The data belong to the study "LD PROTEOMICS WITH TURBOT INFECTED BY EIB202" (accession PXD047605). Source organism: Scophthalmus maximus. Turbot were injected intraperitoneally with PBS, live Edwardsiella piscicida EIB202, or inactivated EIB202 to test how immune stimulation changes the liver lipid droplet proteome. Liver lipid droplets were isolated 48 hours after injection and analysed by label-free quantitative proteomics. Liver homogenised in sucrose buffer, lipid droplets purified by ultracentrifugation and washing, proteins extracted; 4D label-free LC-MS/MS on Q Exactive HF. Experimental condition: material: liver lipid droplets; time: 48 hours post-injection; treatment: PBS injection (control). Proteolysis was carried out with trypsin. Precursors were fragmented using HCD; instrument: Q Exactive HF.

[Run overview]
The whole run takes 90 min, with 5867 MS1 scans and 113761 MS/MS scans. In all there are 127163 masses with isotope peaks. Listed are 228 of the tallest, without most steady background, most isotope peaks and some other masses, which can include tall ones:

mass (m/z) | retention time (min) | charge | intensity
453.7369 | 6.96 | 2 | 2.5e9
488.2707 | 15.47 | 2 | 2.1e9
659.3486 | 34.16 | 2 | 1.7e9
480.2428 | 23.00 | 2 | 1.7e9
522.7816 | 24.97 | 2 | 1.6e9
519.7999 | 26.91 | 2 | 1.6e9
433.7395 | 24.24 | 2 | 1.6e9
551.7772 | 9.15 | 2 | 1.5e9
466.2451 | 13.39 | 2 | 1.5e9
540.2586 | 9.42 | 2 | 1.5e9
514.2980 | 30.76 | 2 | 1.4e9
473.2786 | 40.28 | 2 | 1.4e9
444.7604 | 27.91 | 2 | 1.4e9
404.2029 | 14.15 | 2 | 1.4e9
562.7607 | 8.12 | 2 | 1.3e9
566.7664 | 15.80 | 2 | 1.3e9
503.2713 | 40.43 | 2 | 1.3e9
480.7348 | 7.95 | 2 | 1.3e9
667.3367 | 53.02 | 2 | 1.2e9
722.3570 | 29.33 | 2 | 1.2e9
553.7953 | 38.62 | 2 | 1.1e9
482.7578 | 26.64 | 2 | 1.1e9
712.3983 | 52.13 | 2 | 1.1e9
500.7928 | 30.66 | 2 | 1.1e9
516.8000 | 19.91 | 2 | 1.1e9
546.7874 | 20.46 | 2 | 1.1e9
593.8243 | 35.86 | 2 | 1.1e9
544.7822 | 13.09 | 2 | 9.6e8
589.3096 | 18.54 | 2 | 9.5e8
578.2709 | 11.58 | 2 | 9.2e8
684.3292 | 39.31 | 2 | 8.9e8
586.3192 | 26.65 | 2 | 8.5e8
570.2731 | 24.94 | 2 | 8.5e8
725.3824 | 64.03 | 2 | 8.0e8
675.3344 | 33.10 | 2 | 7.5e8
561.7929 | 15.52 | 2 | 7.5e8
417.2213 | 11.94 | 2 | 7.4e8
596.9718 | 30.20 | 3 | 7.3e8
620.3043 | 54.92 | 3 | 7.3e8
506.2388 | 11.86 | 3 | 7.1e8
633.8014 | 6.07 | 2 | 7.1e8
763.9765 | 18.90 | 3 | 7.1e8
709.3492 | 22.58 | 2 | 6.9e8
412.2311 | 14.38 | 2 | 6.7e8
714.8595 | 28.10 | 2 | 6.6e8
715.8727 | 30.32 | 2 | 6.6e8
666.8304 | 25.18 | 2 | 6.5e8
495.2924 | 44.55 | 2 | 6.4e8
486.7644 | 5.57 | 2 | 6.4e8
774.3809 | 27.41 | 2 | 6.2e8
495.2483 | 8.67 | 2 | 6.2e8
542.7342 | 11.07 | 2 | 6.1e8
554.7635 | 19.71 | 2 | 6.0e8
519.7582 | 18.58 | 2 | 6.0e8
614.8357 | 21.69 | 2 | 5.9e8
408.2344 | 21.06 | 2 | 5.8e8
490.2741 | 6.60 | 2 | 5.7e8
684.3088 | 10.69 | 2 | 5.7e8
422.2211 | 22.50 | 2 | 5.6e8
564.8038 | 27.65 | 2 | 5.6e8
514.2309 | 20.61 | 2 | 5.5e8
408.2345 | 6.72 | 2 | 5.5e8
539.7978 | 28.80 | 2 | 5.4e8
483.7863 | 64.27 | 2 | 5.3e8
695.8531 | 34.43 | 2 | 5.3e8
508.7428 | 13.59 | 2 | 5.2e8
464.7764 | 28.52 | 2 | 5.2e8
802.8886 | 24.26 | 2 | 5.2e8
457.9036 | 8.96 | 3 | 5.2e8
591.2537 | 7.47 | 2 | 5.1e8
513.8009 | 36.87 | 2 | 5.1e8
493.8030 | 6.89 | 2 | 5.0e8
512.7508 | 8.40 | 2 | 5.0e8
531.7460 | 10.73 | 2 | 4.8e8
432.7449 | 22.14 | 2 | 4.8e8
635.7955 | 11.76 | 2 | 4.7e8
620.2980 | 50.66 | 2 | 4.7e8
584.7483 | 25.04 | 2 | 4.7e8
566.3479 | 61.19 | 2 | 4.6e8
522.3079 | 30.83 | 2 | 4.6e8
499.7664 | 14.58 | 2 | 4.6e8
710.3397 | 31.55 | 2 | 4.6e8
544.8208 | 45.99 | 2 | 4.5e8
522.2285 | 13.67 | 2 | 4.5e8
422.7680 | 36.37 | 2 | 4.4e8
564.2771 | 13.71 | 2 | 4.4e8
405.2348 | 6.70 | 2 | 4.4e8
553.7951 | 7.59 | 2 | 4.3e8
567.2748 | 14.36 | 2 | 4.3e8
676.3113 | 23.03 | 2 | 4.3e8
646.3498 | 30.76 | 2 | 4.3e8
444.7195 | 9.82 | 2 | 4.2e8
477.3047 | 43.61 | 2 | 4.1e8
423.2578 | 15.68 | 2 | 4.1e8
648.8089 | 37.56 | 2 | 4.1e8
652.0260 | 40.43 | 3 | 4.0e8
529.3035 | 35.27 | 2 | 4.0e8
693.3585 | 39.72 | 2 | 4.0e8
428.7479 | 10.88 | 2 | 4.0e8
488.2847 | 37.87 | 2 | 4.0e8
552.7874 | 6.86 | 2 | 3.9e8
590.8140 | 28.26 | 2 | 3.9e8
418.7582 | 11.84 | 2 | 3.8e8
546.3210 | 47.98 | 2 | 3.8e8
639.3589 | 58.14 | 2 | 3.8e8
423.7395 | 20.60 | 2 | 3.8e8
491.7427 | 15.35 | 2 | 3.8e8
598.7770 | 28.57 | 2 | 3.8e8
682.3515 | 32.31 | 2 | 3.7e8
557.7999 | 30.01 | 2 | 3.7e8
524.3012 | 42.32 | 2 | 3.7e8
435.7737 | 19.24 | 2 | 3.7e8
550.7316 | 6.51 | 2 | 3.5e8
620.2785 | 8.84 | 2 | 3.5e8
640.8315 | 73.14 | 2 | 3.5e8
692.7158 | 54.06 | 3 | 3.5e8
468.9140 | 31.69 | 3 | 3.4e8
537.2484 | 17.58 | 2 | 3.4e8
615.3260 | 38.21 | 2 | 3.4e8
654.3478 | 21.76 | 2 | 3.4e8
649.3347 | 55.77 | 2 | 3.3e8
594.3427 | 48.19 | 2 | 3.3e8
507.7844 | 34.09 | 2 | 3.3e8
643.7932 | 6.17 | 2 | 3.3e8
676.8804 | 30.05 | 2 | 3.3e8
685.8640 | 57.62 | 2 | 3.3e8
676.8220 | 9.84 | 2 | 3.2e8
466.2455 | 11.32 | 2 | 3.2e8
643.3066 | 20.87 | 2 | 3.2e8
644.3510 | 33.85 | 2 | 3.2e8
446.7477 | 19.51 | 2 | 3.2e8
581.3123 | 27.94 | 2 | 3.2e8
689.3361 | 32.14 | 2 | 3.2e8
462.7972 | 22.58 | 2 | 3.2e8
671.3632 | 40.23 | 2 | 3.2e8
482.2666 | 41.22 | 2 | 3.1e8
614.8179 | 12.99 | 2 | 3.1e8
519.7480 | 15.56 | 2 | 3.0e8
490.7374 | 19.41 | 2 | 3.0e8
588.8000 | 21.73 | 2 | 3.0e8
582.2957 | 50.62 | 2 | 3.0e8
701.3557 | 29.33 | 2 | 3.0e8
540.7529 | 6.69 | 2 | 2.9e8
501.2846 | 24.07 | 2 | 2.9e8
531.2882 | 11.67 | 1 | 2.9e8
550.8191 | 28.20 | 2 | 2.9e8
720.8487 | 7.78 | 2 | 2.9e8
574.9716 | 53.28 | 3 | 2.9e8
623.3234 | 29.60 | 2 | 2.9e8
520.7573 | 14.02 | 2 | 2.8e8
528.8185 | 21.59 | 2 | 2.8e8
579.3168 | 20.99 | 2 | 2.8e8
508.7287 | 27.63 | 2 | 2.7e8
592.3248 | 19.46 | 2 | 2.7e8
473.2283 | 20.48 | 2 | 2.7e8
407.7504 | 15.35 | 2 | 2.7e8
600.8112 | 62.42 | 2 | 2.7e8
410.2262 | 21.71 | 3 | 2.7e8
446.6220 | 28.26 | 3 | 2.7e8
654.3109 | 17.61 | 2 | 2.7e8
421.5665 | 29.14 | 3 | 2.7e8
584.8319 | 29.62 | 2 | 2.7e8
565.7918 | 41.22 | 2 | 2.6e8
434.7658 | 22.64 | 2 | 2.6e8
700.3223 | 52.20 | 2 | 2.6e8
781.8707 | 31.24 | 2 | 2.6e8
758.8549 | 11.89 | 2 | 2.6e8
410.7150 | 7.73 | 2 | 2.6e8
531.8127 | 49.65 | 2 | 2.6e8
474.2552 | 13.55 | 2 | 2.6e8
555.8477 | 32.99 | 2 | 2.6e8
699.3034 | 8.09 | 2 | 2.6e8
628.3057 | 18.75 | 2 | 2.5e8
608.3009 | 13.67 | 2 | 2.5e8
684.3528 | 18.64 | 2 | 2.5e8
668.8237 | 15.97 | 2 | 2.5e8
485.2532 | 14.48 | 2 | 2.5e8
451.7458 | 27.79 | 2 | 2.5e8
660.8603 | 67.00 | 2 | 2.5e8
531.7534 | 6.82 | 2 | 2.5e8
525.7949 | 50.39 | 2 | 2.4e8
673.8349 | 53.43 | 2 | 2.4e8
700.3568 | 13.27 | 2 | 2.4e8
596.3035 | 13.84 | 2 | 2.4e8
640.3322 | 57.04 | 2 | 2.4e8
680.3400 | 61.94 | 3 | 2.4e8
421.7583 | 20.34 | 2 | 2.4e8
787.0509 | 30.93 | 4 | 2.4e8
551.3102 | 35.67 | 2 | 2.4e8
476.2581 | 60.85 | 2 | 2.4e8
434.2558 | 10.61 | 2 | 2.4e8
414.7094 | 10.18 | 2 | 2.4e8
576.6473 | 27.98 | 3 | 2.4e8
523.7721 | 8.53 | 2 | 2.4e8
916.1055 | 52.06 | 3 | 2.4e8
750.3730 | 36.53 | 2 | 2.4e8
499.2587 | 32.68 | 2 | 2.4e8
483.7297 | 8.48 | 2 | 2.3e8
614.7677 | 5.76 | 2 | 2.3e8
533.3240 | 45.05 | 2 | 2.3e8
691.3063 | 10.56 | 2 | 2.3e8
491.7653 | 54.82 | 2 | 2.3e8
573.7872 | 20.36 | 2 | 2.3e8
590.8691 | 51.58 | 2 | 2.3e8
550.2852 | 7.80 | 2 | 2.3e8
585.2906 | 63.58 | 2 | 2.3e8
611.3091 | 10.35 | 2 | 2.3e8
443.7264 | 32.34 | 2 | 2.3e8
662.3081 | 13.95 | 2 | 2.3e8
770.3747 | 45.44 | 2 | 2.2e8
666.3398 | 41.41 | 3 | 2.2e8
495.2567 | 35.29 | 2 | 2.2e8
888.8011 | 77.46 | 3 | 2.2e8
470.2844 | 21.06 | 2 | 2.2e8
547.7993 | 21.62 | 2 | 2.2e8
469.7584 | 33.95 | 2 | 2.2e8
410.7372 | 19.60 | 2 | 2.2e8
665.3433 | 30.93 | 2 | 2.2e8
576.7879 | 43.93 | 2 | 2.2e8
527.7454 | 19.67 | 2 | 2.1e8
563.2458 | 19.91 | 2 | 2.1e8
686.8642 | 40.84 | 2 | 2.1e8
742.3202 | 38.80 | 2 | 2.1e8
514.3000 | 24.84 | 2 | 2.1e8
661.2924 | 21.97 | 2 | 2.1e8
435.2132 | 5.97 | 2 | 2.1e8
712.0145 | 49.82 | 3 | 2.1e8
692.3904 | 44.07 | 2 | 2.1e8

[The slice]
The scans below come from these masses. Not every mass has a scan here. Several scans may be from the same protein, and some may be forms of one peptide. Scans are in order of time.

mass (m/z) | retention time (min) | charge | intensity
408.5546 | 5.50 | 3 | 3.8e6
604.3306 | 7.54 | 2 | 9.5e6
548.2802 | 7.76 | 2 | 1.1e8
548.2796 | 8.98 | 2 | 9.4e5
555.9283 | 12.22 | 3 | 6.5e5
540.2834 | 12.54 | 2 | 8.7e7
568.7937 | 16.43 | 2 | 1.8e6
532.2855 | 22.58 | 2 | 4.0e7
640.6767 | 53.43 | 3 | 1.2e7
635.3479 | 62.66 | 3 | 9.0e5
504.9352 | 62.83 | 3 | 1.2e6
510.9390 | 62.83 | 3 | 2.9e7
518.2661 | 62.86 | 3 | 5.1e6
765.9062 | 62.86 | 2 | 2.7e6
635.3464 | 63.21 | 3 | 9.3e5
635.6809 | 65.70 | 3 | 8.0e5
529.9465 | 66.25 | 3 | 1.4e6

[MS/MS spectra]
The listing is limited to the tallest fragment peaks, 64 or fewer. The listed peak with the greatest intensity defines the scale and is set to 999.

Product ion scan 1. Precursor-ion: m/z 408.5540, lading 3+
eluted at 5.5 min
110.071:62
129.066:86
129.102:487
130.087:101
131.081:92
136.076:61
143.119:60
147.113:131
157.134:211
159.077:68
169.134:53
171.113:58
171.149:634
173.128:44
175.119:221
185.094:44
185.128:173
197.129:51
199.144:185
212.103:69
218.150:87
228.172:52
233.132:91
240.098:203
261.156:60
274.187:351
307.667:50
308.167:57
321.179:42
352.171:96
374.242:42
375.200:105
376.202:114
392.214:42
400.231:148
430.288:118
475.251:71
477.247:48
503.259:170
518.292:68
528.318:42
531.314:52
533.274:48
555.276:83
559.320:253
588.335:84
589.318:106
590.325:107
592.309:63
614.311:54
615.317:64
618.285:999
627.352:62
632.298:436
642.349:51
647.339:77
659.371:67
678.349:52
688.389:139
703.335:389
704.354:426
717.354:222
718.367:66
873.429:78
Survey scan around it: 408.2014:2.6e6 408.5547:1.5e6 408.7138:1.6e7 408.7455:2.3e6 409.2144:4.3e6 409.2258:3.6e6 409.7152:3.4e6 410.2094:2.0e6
Fragment assignments:
129.102: y1-H2O+
130.087: y1-NH3+
147.113: y1+
218.150: y2+
228.172: b2+
307.667: b6-H2O++
308.167: b6-NH3++
374.242: y4+
375.200: b3+
533.274: b5+
592.309: y6+
615.317: b6-NH3+
Proposed peptide: KVM[Oxidation]TGVAM[Oxidation]GVAK
Match probability: 90%
Alternative assignments: none
Protein: Hemoglobin subunit alpha-1 (F2P81_022087, A0A2U9CLD1) (or a close relative)

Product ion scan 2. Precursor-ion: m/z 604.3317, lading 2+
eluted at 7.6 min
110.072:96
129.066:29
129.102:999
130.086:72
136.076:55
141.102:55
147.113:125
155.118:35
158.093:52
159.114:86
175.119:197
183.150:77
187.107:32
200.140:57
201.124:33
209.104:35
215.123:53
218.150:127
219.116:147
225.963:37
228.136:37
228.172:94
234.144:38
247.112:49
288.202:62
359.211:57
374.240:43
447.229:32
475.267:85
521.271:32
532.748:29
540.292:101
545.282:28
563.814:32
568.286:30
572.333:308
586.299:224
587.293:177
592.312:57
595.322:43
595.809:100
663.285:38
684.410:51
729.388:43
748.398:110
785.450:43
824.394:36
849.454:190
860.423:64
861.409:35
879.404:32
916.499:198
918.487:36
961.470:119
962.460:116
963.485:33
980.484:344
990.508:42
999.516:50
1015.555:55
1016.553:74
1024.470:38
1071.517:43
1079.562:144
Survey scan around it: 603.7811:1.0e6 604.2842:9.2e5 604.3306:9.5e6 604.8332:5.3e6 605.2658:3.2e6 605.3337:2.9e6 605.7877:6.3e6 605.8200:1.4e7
Against scan 1, the neutral mass is about 15.99 Da lighter. Recurring here: scan 1's b2+, y1+, y2+, y4+ and y6+. Shifted by that mass: scan 1's b3+ to 359.211.
Fragment assignments:
129.102: y1-H2O+
130.086: y1-NH3+
147.113: y1+
200.140: y2-H2O+
201.124: y2-NH3+
218.150: y2+
228.136: int. GVA
228.172: b2+
359.211: b3+
374.240: y4+
521.271: y5+
540.292: y11++
572.333: precursor-CH4SO++
592.312: y6+
595.322: precursor-H2O++
595.809: precursor-NH3++
748.398: y8+
785.450: y9-CH4SO+
849.454: y9+
980.484: y10+
990.508: b10+
1015.555: y11-CH4SO+
1079.562: y11+
Proposed peptide: KVMTGVAM[Oxidation]GVAK
Match probability: 99%
Alternative assignments: none
Protein: Hemoglobin subunit alpha-1 (F2P81_022087, A0A2U9CLD1) (or a close relative)

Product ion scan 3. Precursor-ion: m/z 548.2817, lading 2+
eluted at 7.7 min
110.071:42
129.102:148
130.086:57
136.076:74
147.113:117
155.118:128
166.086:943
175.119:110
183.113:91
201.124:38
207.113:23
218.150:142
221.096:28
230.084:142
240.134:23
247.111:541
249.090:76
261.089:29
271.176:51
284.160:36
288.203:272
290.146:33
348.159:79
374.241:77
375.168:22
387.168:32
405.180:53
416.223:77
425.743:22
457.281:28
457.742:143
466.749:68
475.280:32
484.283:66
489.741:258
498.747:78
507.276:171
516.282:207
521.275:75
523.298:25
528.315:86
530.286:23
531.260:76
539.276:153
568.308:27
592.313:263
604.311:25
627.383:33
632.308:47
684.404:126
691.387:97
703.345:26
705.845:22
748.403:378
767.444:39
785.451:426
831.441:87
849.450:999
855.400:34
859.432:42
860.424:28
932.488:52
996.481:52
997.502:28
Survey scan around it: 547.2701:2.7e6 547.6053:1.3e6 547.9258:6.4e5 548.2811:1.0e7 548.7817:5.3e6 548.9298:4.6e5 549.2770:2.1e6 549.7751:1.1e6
Relative to scan 2, the neutral mass is about 112.10 Da lighter. The peaks in common include scan 2's y1+, y2+, y4+, y5+, y6+, y8+ and y9+. Shifted by that mass: that scan's b3+ to 247.111 (b2+ here).
Fragment assignments:
129.102: y1-H2O+
130.086: y1-NH3+
147.113: y1+
183.113: b2-CH4SO+
201.124: y2-NH3+
218.150: y2+
221.096: int. M[Oxidation]T-CO
247.111: b2+
249.090: int. M[Oxidation]T
284.160: b3-CH4SO+
348.159: b3+
374.241: y4+
375.168: int. GVAM[Oxidation]
387.168: b4-H2O+
405.180: b4+
416.223: y9-H2O++
466.749: y10-CH4SO++
489.741: y10-H2O++
498.747: y10++
516.282: precursor-CH4SO++
521.275: y5+
528.315: y6-CH4SO+
539.276: precursor-H2O++
592.313: y6+
627.383: y7-CH4SO+
684.404: y8-CH4SO+
691.387: y7+
748.403: y8+
785.451: y9-CH4SO+
831.441: y9-H2O+
849.450: y9+
932.488: y10-CH4SO+
996.481: y10+
Proposed peptide: VM[Oxidation]TGVAM[Oxidation]GVAK
Match probability: 99%
Alternative assignments: none
Protein: Hemoglobin subunit alpha-1 (F2P81_022087, A0A2U9CLD1) (or a close relative)

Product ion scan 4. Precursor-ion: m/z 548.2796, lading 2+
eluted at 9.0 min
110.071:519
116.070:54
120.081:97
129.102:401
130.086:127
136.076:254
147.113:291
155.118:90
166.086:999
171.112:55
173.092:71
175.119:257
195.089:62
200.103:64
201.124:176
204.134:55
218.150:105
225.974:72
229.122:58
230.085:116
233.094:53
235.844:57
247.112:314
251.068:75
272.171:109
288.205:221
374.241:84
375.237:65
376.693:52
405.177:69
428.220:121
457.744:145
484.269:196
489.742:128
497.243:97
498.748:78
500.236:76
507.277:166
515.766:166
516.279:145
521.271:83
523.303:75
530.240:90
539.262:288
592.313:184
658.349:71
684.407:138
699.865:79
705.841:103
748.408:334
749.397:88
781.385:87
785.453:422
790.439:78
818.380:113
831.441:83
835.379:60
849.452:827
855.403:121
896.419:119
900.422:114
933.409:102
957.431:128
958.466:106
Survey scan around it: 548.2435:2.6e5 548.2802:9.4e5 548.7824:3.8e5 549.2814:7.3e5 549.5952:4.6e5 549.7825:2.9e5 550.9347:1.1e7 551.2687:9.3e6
The same precursor as scan 3. The peaks in common include that scan's y1+, y2+, y4+, y5+, y6+, y8+, y9+ and y10++.
Fragment assignments:
129.102: y1-H2O+
130.086: y1-NH3+
147.113: y1+
201.124: y2-NH3+
218.150: y2+
247.112: b2+
374.241: y4+
405.177: b4+
489.742: y10-H2O++
498.748: y10++
516.279: precursor-CH4SO++
521.271: y5+
592.313: y6+
684.407: y8-CH4SO+
748.408: y8+
785.453: y9-CH4SO+
831.441: y9-H2O+
849.452: y9+
Proposed peptide: VM[Oxidation]TGVAM[Oxidation]GVAK
Match probability: 99%
Alternative assignments: none
Protein: Hemoglobin subunit alpha-1 (F2P81_022087, A0A2U9CLD1) (or a close relative)

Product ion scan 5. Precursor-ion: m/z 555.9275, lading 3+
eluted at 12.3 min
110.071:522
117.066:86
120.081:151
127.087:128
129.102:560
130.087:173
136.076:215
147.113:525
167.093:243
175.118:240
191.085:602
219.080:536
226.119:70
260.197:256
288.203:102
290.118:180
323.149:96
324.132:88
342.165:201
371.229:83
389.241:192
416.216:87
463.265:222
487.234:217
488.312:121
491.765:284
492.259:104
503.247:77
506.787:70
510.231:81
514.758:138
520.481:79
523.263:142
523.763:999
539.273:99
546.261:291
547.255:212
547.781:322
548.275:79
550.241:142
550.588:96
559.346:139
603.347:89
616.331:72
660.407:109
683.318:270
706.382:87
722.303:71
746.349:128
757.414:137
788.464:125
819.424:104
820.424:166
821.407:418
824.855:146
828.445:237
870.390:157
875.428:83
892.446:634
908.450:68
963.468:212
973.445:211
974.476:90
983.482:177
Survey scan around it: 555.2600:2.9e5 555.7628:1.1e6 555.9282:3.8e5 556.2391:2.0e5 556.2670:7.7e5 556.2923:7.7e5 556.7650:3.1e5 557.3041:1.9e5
Fragment assignments: nothing assigned
Proposed peptide: unknown
Seems to contain ions of: M[Oxidation]AADM[Oxidation]AVELK, 2+, precursor 555.76. Ions: y1+ 147.113, b2+ 219.080, y2+ 260.197, b3+ 290.118, y3+ 389.241, y5+ 559.346, y6+ 706.382, y7+ 821.407, y8+ 892.446

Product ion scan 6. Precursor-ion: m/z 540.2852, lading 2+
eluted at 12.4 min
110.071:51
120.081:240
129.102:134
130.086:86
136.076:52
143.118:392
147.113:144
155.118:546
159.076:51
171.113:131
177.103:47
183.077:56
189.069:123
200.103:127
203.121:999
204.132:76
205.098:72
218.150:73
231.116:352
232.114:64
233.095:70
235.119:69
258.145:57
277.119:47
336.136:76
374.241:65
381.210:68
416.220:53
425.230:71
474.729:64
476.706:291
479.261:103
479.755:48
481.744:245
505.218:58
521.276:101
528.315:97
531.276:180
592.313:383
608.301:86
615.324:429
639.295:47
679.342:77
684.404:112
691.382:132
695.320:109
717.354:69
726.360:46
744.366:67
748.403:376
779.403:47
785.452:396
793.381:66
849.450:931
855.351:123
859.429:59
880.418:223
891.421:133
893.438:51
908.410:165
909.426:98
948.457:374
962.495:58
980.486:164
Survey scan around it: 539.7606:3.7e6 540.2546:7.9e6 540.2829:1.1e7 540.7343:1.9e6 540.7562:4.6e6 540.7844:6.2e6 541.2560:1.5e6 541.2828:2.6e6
Against scan 4, this peptide measures about 15.99 Da lighter. Recurring here: that scan's y1+, y2+, y4+, y5+, y6+, y8+ and y9+. Shifted by that mass: scan 4's b2+ to 231.116.
Fragment assignments:
129.102: y1-H2O+
130.086: y1-NH3+
143.118: int. VA-CO
147.113: y1+
159.076: int. TG
171.113: int. VA
203.121: a2+
205.098: int. MT-CO
218.150: y2+
231.116: b2+
233.095: int. MT
258.145: int. TGV
374.241: y4+
416.220: y9-H2O++
425.230: y9++
481.744: y10-H2O++
521.276: y5+
528.315: y6-CH4SO+
531.276: precursor-H2O++
592.313: y6+
684.404: y8-CH4SO+
691.382: y7+
748.403: y8+
785.452: y9-CH4SO+
849.450: y9+
980.486: y10+
Proposed peptide: VMTGVAM[Oxidation]GVAK
Match probability: 99%
Alternative assignments: none
Protein: Hemoglobin subunit alpha-1 (F2P81_022087, A0A2U9CLD1) (or a close relative)
Likely also present: MGFEPHAYK, 2+, precursor 540.25. Ions: b2+ 189.069, b3+ 336.136, y5+ 615.324, y6+ 744.366, y8+ 948.457

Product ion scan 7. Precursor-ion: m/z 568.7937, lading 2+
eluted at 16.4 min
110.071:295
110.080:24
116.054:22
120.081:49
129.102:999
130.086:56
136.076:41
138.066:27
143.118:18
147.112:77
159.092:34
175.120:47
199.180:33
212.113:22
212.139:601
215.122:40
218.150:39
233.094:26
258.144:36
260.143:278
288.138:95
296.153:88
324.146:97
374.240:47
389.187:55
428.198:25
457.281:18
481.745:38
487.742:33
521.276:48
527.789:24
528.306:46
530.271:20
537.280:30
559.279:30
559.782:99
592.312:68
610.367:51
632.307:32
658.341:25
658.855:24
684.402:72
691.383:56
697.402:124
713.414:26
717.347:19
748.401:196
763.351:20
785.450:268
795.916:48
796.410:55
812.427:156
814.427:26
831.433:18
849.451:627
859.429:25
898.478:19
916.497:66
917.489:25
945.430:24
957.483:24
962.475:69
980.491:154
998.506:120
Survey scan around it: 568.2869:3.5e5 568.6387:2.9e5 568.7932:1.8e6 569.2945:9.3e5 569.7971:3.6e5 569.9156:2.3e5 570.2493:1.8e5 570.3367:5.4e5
Relative to scan 3, this peptide measures about 41.02 Da heavier. Recurring here: that scan's y1+, y2+, y4+, y5+, y6+, y7+, y8+ and y9+. Moved by the same mass: that scan's b2+ to 288.138, b3+ to 389.187.
Fragment assignments:
129.102: a1+
130.086: y1-NH3+
147.112: y1+
218.150: y2+
233.094: int. MT
258.144: int. TGV
260.143: a2+
288.138: b2+
374.240: y4+
389.187: b3+
428.198: b4-H2O+
481.745: y10-H2O++
521.276: y5+
559.782: precursor-H2O++
592.312: y6+
684.402: y8-CH4SO+
691.383: y7+
748.401: y8+
763.351: b7+
785.450: y9-CH4SO+
831.433: y9-H2O+
849.451: y9+
916.497: y10-CH4SO+
962.475: y10-H2O+
980.491: y10+
Proposed peptide: [Carbamidomethyl]-VMTGVAM[Oxidation]GVAK
Match probability: 85%
Alternative assignments: none
Protein: Hemoglobin subunit alpha-1 (F2P81_022087, A0A2U9CLD1) (or a close relative)

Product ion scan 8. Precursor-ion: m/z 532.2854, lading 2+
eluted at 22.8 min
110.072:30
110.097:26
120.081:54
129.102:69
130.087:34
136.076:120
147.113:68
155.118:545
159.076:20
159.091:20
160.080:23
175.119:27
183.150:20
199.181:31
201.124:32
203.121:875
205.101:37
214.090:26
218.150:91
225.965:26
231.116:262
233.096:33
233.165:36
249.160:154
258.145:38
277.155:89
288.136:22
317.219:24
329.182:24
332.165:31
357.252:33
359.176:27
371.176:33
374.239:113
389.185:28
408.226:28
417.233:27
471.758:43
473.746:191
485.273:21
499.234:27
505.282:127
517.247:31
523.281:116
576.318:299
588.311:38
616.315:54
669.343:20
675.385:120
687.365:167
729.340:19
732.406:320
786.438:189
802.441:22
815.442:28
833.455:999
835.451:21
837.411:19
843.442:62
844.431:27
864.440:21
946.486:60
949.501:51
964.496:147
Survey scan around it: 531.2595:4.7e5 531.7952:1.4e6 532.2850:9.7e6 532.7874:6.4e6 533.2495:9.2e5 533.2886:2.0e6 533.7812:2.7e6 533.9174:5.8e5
Compared with scan 6, the neutral mass is about 16.00 Da lighter. Shared peaks include that scan's b2+, y1+, y2+ and y4+. Shifted by that mass: that scan's y5+ to 505.282, y6+ to 576.318, y7+ to 675.385, y8+ to 732.406, y9+ to 833.455.
Fragment assignments:
129.102: y1-H2O+
130.087: y1-NH3+
147.113: y1+
159.076: int. TG
201.124: y2-NH3+
203.121: a2+
205.101: int. MT-CO
218.150: y2+
231.116: b2+
233.096: int. MT
258.145: int. TGV
288.136: int. MGV
317.219: y3+
329.182: int. TGVA
332.165: b3+
359.176: int. GVAM
371.176: b4-H2O+
374.239: y4+
389.185: b4+
408.226: y9-H2O++
417.233: y9++
473.746: y10-H2O++
505.282: y5+
523.281: precursor-H2O++
576.318: y6+
675.385: y7+
729.340: b8-H2O+
732.406: y8+
815.442: y9-H2O+
833.455: y9+
946.486: y10-H2O+
964.496: y10+
Proposed peptide: VMTGVAMGVAK
Match probability: 99%
Alternative assignments: none
Protein: Hemoglobin subunit alpha-1 (F2P81_022087, A0A2U9CLD1) (or a close relative)

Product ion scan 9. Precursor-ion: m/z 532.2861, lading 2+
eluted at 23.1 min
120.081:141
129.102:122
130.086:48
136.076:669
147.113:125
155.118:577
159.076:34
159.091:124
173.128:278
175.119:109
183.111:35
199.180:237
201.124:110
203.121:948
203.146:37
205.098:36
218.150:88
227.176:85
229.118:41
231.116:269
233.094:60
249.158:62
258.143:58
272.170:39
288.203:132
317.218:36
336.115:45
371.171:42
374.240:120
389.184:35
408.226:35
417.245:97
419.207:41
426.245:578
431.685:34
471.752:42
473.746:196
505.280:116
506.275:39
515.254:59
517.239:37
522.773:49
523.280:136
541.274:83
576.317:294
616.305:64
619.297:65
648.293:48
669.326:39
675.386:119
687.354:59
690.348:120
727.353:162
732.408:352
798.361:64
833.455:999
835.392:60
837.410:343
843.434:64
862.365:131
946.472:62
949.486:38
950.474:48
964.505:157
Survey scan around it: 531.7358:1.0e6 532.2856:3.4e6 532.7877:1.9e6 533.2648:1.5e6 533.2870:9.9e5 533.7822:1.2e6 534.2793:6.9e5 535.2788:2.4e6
Same precursor as scan 8 and at about the same time. The peaks in common include scan 8's y2+, y3+, y4+, y5+, y6+, y7+, y8+ and y9+.
Fragment assignments:
129.102: y1-H2O+
130.086: y1-NH3+
147.113: y1+
159.076: int. TG
201.124: y2-NH3+
203.121: a2+
205.098: int. MT-CO
218.150: y2+
231.116: b2+
233.094: int. MT
258.143: int. TGV
317.218: y3+
371.171: b4-H2O+
374.240: y4+
389.184: b4+
408.226: y9-H2O++
473.746: y10-H2O++
505.280: y5+
523.280: precursor-H2O++
576.317: y6+
675.386: y7+
732.408: y8+
833.455: y9+
Proposed peptide: VMTGVAMGVAK
Match probability: 99%
Alternative assignments: none
Protein: Hemoglobin subunit alpha-1 (F2P81_022087, A0A2U9CLD1) (or a close relative)

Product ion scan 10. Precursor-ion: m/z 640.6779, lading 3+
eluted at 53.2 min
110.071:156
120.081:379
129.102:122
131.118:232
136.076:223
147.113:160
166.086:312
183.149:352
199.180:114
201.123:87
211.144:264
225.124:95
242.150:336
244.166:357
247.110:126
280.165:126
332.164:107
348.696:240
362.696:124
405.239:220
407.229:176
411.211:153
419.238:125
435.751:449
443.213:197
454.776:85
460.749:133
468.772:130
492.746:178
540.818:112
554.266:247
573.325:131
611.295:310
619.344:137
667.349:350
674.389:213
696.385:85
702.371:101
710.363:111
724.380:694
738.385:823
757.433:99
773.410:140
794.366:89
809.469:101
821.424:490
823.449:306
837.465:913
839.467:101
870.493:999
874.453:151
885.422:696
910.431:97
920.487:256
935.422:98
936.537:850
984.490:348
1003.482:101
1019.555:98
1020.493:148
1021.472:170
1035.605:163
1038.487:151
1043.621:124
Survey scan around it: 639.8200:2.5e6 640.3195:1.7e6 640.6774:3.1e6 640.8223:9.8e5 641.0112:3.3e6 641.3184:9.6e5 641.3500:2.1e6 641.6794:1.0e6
Fragment assignments:
110.071: imm(H)
129.102: y1-H2O+
136.076: imm(Y)
147.113: y1+
199.180: a2+
201.123: int. LS
244.166: y2+
247.110: int. VM[Oxidation]
332.164: int. M[Oxidation]AI
362.696: b6++
407.229: y3+
419.238: b7++
443.213: y7++
460.749: y8-CH4SO++
468.772: b8++
492.746: y8++
554.266: y4+
611.295: b5+
619.344: precursor-CH4SO+++
667.349: y5+
674.389: y6-CH4SO+
696.385: a6+
724.380: b6+
738.385: y6+
809.469: a7+
821.424: y7-CH4SO+
837.465: b7+
885.422: y7+
920.487: y8-CH4SO+
936.537: b8+
984.490: y8+
1019.555: y9-CH4SO+
1035.605: b9+
Proposed peptide: LLSHC[Carbamidomethyl]ILVVM[Oxidation]AIM[Oxidation]YPK
Match probability: 99%
Alternative assignments: none
Protein: Hemoglobin subunit alpha-1 (F2P81_022087, A0A2U9CLD1) (or a close relative)

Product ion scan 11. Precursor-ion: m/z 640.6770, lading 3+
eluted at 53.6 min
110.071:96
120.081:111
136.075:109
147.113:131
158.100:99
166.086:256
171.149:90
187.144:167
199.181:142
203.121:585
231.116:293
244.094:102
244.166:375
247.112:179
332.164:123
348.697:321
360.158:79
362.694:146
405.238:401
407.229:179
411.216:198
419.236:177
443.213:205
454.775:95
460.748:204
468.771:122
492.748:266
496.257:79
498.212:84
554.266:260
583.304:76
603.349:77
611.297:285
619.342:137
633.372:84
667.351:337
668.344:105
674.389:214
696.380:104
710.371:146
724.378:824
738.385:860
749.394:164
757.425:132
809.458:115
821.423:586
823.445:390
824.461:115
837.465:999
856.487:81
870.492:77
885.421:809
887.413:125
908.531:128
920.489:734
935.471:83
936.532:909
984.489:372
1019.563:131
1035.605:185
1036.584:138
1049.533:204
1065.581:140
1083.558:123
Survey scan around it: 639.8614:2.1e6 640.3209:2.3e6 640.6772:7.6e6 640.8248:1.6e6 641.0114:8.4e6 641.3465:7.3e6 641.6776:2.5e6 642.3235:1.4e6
The same precursor as scan 10 and at about the same time. The peaks in common include that scan's y3+, y4+, y5+, y6+, y7+, y7++, y8+ and y8++.
Fragment assignments:
110.071: imm(H)
136.075: imm(Y)
147.113: y1+
199.181: a2+
244.166: y2+
247.112: int. VM[Oxidation]
332.164: int. M[Oxidation]AI
362.694: b6++
407.229: y3+
411.216: y7-CH4SO++
419.236: b7++
443.213: y7++
460.748: y8-CH4SO++
468.771: b8++
492.748: y8++
498.212: int. LSHC[Carbamidomethyl]
554.266: y4+
583.304: a5+
603.349: y5-CH4SO+
611.297: b5+
619.342: precursor-CH4SO+++
667.351: y5+
674.389: y6-CH4SO+
724.378: b6+
738.385: y6+
821.423: y7-CH4SO+
837.465: b7+
885.421: y7+
920.489: y8-CH4SO+
936.532: b8+
984.489: y8+
1019.563: y9-CH4SO+
1035.605: b9+
1083.558: y9+
Proposed peptide: LLSHC[Carbamidomethyl]ILVVM[Oxidation]AIM[Oxidation]YPK
Match probability: 99%
Alternative assignments: none
Protein: Hemoglobin subunit alpha-1 (F2P81_022087, A0A2U9CLD1) (or a close relative)

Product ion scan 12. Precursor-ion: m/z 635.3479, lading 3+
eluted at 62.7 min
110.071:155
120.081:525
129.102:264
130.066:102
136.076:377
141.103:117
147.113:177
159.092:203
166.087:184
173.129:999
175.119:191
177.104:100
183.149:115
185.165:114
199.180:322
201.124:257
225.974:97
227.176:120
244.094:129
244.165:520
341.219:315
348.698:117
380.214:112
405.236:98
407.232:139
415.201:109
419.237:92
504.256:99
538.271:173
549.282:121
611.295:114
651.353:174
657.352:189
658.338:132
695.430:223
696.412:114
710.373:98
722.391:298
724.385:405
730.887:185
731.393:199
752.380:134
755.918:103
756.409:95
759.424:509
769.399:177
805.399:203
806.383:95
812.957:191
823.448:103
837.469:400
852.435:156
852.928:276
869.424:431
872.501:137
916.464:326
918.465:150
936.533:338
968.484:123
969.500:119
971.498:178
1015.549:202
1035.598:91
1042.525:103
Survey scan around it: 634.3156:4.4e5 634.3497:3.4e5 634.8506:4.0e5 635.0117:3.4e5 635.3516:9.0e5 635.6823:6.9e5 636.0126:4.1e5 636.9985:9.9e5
Compared with scan 11, the neutral mass is about 15.99 Da lighter. Recurring here: scan 11's b6+, b7+, b7++, b8+, b9+, y1+, y2+ and y3+. Shifted by that mass: scan 11's y4+ to 538.271, y5+ to 651.353, y6+ to 722.391, y7+ to 869.424, y8+ to 968.484.
Fragment assignments:
110.071: imm(H)
129.102: y1-H2O+
136.076: imm(Y)
147.113: y1+
199.180: a2+
227.176: b2+
244.165: y2+
407.232: y3+
419.237: b7++
538.271: y4+
611.295: b5+
651.353: y5+
722.391: y6+
724.385: b6+
837.469: b7+
869.424: y7+
936.533: b8+
968.484: y8+
1035.598: b9+
Proposed peptide: LLSHC[Carbamidomethyl]ILVVM[Oxidation]AIMYPK
Match probability: 99%
Alternative assignments: none
Protein: Hemoglobin subunit alpha-1 (F2P81_022087, A0A2U9CLD1) (or a close relative)

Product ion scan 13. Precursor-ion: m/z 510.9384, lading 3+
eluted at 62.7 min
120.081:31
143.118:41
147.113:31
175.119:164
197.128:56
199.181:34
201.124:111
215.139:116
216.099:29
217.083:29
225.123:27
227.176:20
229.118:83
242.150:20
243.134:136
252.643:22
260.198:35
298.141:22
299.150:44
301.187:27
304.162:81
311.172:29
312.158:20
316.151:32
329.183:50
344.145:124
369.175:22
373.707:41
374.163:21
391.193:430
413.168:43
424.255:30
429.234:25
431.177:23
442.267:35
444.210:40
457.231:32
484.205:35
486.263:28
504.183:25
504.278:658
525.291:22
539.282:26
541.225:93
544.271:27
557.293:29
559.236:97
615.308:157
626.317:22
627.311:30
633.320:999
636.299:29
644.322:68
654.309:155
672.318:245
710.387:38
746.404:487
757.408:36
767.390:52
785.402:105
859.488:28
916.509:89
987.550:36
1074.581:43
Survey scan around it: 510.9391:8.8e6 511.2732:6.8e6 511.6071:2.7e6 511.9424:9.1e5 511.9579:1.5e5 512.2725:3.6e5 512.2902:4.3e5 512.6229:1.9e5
Fragment assignments:
175.119: y1+
199.181: int. LL-CO
201.124: a2+
215.139: int. LE-CO
216.099: int. SAG
217.083: int. SE
225.123: int. LE-H2O
227.176: int. LL
229.118: b2+
242.150: int. AGL
243.134: int. LE
252.643: y4++
304.162: y2+
316.151: a3+
329.183: int. LSAG
344.145: b3+
373.707: y6++
374.163: y3-NH3+
391.193: y3+
429.234: a4+
431.177: int. DDLS
457.231: b4+
486.263: y4-H2O+
504.278: y4+
633.320: y5+
644.322: a7+
654.309: b7-H2O+
672.318: b7+
746.404: y6+
757.408: a8+
767.390: b8-H2O+
785.402: b8+
859.488: y7+
916.509: y8+
987.550: y9+
1074.581: y10+
Proposed peptide: IDDLSAGLLELSER
Match probability: 99%
Alternative assignments: none
Protein: Hemoglobin subunit alpha-1 (F2P81_022087, A0A2U9CLD1) (or a close relative)

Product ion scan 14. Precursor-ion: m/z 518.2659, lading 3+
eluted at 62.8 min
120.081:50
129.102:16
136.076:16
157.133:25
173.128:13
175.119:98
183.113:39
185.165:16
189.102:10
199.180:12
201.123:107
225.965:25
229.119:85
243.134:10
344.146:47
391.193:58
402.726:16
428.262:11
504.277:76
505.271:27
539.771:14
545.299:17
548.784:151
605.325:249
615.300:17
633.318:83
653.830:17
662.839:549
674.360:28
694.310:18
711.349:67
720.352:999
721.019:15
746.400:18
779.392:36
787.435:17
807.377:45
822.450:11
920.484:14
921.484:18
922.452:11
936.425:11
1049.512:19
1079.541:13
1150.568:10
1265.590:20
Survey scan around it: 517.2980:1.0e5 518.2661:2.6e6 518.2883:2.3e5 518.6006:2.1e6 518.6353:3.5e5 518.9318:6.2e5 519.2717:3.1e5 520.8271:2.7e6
Fragment assignments: nothing assigned
Proposed peptide: no reliable match

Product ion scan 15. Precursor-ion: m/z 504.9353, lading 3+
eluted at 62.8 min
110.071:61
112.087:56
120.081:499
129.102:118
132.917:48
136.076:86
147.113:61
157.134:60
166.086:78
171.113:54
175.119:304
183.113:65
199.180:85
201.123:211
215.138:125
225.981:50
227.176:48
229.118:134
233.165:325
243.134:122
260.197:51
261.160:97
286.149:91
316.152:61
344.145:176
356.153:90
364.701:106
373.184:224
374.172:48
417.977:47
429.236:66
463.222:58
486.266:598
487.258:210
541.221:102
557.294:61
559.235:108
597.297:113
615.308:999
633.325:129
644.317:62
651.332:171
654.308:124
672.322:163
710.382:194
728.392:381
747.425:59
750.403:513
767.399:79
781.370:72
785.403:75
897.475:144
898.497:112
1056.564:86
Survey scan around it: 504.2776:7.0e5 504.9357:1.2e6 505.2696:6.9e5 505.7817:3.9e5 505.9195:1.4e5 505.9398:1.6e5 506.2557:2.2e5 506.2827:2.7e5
Compared with scan 13, the neutral mass is about 18.01 Da lighter. The peaks in common include scan 13's b2+, b3+, b7+, b8+ and y1+. Moved by the same mass, divided by the ion's charge: that scan's y2+ to 286.149, y3+ to 373.184, y4+ to 486.266, y6+ to 728.392, y6++ to 364.701.
Fragment assignments:
112.087: imm(R-NH3)
171.113: int. GL
175.119: y1+
199.180: int. LL-CO
201.123: a2+
215.138: int. LE-CO
227.176: int. LL
229.118: b2+
243.134: int. LE
286.149: y2+
316.152: a3+
344.145: b3+
356.153: y3-NH3+
364.701: y6++
373.184: y3+
486.266: y4+
597.297: b6-H2O+
615.308: b6+
654.308: b7-H2O+
672.322: b7+
710.382: y6-H2O+
728.392: y6+
767.399: b8-H2O+
785.403: b8+
898.497: b9+
1056.564: y10+
Proposed peptide: IDDLSAGLLELSE[Dehydrated]R
Match probability: 55%
Alternative assignments: IDDLSAGLLELS[Dehydrated]ER (35%)
Too few site-determining ions to place the modification firmly.
Protein: Hemoglobin subunit alpha-1 (F2P81_022087, A0A2U9CLD1) (or a close relative)

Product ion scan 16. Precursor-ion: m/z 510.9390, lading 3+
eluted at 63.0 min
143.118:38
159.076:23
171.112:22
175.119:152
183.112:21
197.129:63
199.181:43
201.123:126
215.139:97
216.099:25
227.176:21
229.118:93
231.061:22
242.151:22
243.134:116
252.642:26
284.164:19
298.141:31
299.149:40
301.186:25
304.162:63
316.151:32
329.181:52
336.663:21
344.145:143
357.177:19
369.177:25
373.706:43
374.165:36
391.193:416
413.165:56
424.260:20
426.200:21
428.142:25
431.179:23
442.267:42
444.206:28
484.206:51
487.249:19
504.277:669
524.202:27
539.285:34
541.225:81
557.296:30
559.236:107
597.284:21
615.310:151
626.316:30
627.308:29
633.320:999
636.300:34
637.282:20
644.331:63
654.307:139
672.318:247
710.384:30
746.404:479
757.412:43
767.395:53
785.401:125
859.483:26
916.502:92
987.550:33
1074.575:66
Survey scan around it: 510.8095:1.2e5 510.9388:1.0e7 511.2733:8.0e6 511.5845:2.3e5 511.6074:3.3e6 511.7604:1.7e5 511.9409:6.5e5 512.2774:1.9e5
The same precursor as scan 13 and at about the same time. Shared peaks include scan 13's y4++, y5+, y6+, y6++, y7+, y8+, y9+ and y10+.
Fragment assignments:
143.118: int. GL-CO
159.076: int. SA
171.112: int. GL
175.119: y1+
199.181: int. LL-CO
201.123: a2+
215.139: int. LE-CO
216.099: int. SAG
227.176: int. LL
229.118: b2+
231.061: int. DD
242.151: int. AGL
243.134: int. LE
252.642: y4++
304.162: y2+
316.151: a3+
329.181: int. LSAG
344.145: b3+
373.706: y6++
374.165: y3-NH3+
391.193: y3+
431.179: int. DDLS
487.249: y4-NH3+
504.277: y4+
597.284: b6-H2O+
633.320: y5+
654.307: b7-H2O+
672.318: b7+
746.404: y6+
757.412: a8+
767.395: b8-H2O+
785.401: b8+
859.483: y7+
916.502: y8+
987.550: y9+
1074.575: y10+
Proposed peptide: IDDLSAGLLELSER
Match probability: 99%
Alternative assignments: none
Protein: Hemoglobin subunit alpha-1 (F2P81_022087, A0A2U9CLD1) (or a close relative)

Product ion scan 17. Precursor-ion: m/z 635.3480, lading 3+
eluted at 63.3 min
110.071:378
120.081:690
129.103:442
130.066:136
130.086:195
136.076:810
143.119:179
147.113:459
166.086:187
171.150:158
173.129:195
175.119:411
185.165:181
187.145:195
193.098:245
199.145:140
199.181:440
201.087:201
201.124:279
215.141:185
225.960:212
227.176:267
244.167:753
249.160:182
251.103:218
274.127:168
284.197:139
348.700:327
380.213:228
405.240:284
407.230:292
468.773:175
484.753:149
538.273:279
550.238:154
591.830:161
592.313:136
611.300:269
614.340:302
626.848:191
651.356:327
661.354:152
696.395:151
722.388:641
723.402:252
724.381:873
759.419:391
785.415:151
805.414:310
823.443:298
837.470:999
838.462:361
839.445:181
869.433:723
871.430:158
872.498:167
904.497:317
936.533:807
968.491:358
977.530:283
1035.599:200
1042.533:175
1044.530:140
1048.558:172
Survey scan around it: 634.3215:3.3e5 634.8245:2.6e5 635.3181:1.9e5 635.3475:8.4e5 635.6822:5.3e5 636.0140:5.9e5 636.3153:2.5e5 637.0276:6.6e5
Same precursor as scan 12. Recurring here: that scan's y1+, y2+, y3+, y4+, y5+, y6+, y7+ and y8+.
Fragment assignments:
110.071: imm(H)
129.103: y1-H2O+
130.086: y1-NH3+
136.076: imm(Y)
147.113: y1+
171.150: int. VV-CO
173.129: int. LS-CO
199.145: int. VV
199.181: a2+
201.124: int. LS
227.176: b2+
244.167: y2+
407.230: y3+
468.773: b8++
484.753: y8++
538.273: y4+
591.830: b10++
611.300: b5+
651.356: y5+
722.388: y6+
724.381: b6+
837.470: b7+
839.445: y14++
869.433: y7+
904.497: y8-CH4SO+
936.533: b8+
968.491: y8+
1035.599: b9+
Proposed peptide: LLSHC[Carbamidomethyl]ILVVM[Oxidation]AIMYPK
Match probability: 99%
Alternative assignments: none
Protein: Hemoglobin subunit alpha-1 (F2P81_022087, A0A2U9CLD1) (or a close relative)

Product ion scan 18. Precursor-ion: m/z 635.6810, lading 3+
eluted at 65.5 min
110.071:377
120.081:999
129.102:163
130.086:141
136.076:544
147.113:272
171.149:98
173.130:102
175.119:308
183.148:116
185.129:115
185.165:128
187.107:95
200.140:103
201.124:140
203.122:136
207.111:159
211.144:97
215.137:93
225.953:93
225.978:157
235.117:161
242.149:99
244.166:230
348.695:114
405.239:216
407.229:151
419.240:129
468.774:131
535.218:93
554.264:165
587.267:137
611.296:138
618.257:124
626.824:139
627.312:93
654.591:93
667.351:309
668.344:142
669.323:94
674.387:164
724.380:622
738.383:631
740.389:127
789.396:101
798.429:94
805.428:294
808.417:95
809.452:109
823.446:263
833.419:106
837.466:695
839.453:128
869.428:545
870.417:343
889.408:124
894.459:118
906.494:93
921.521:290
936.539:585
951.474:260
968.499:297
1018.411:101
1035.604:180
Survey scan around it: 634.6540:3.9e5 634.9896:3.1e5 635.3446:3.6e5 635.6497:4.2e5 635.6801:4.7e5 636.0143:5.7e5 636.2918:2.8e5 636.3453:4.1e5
Fragment assignments:
110.071: imm(H)
129.102: y1-H2O+
130.086: y1-NH3+
136.076: imm(Y)
147.113: y1+
173.130: int. LS-CO
185.129: int. AI
201.124: int. LS
244.166: y2+
407.229: y3+
419.240: b7++
468.774: b8++
554.264: y4+
611.296: b5+
667.351: y5+
674.387: y6-CH4SO+
724.380: b6+
738.383: y6+
740.389: b13-H2O++
805.428: y7-CH4SO+
837.466: b7+
869.428: y7+
936.539: b8+
951.474: y8-NH3+
968.499: y8+
1035.604: b9+
Proposed peptide: LLSHC[Carbamidomethyl]ILVVMAIM[Oxidation]YPK at M+1
Match probability: 99%
Alternative assignments: none
Protein: Hemoglobin subunit alpha-1 (F2P81_022087, A0A2U9CLD1) (or a close relative)

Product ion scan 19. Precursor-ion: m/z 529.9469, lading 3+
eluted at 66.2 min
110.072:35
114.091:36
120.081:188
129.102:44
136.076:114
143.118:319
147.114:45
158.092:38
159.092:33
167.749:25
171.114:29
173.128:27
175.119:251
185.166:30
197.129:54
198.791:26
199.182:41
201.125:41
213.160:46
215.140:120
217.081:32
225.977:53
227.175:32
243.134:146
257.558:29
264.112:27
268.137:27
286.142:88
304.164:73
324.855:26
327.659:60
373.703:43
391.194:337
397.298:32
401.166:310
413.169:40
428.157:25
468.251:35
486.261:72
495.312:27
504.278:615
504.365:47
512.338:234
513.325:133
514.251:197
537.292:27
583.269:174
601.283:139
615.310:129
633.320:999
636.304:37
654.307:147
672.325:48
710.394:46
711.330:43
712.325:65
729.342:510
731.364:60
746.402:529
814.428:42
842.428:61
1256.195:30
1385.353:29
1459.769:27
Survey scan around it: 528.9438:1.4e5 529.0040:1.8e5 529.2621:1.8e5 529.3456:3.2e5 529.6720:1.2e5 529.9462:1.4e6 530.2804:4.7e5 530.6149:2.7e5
Compared with scan 16, this peptide measures about 57.02 Da heavier. The peaks in common include that scan's y1+, y2+, y3+, y4+, y5+, y6+ and y6++. Shifted by that mass: that scan's b2+ to 286.142, b3+ to 401.166, b7+ to 729.342, b8+ to 842.428.
Fragment assignments:
143.118: a1+
158.092: y1-NH3+
171.114: b1+
173.128: int. LS-CO
175.119: y1+
199.182: int. LL-CO
201.125: int. LS
215.140: int. LE-CO
217.081: int. SE
227.175: int. LL
243.134: int. LE
286.142: b2+
304.164: y2+
373.703: y6++
391.194: y3+
401.166: b3+
486.261: y4-H2O+
504.278: y4+
514.251: b4+
583.269: b5-H2O+
601.283: b5+
615.310: y5-H2O+
633.320: y5+
654.307: b6-H2O+
672.325: b6+
711.330: b7-H2O+
729.342: b7+
746.402: y6+
814.428: a8+
842.428: b8+
Proposed peptide: [Carbamidomethyl]-IDDLSAGLLELSER
Match probability: 90%
Alternative assignments: none
Protein: Hemoglobin subunit alpha-1 (F2P81_022087, A0A2U9CLD1) (or a close relative)

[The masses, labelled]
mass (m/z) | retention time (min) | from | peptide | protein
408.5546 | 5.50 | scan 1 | KVM[Oxidation]TGVAM[Oxidation]GVAK | Hemoglobin subunit alpha-1 (A0A2U9CLD1) (or a close relative)
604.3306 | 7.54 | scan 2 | KVMTGVAM[Oxidation]GVAK | Hemoglobin subunit alpha-1 (A0A2U9CLD1) (or a close relative)
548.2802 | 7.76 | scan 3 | VM[Oxidation]TGVAM[Oxidation]GVAK | Hemoglobin subunit alpha-1 (A0A2U9CLD1) (or a close relative)
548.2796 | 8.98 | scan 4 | VM[Oxidation]TGVAM[Oxidation]GVAK | Hemoglobin subunit alpha-1 (A0A2U9CLD1) (or a close relative)
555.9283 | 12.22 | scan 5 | not assigned | -
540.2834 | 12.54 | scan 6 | VMTGVAM[Oxidation]GVAK | Hemoglobin subunit alpha-1 (A0A2U9CLD1) (or a close relative)
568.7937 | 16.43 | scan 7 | [Carbamidomethyl]-VMTGVAM[Oxidation]GVAK | Hemoglobin subunit alpha-1 (A0A2U9CLD1) (or a close relative)
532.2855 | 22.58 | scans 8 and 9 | VMTGVAMGVAK | Hemoglobin subunit alpha-1 (A0A2U9CLD1) (or a close relative)
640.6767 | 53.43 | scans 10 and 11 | LLSHC[Carbamidomethyl]ILVVM[Oxidation]AIM[Oxidation]YPK | Hemoglobin subunit alpha-1 (A0A2U9CLD1) (or a close relative)
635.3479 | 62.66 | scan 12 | LLSHC[Carbamidomethyl]ILVVM[Oxidation]AIMYPK | Hemoglobin subunit alpha-1 (A0A2U9CLD1) (or a close relative)
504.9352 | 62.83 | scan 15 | IDDLSAGLLELSE[Dehydrated]R (site uncertain) | Hemoglobin subunit alpha-1 (A0A2U9CLD1) (or a close relative)
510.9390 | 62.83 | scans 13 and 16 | IDDLSAGLLELSER | Hemoglobin subunit alpha-1 (A0A2U9CLD1) (or a close relative)
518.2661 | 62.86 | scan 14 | not assigned | -
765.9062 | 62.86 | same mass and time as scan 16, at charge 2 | IDDLSAGLLELSER | Hemoglobin subunit alpha-1 (A0A2U9CLD1) (or a close relative)
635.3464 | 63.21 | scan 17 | LLSHC[Carbamidomethyl]ILVVM[Oxidation]AIMYPK | Hemoglobin subunit alpha-1 (A0A2U9CLD1) (or a close relative)
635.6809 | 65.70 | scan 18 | LLSHC[Carbamidomethyl]ILVVMAIM[Oxidation]YPK at M+1 | Hemoglobin subunit alpha-1 (A0A2U9CLD1) (or a close relative)
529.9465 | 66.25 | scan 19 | [Carbamidomethyl]-IDDLSAGLLELSER | Hemoglobin subunit alpha-1 (A0A2U9CLD1) (or a close relative)

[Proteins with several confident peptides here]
- Scans 1, 2, 3, 4, 6, 7, 8, 9, 10, 11, 12, 13, 15, 16, 17, 18 and 19: 4 peptides of Hemoglobin subunit alpha-1 (F2P81_022087, A0A2U9CLD1). These scans cover residues 63-88 and 102-117 of its 143 residues.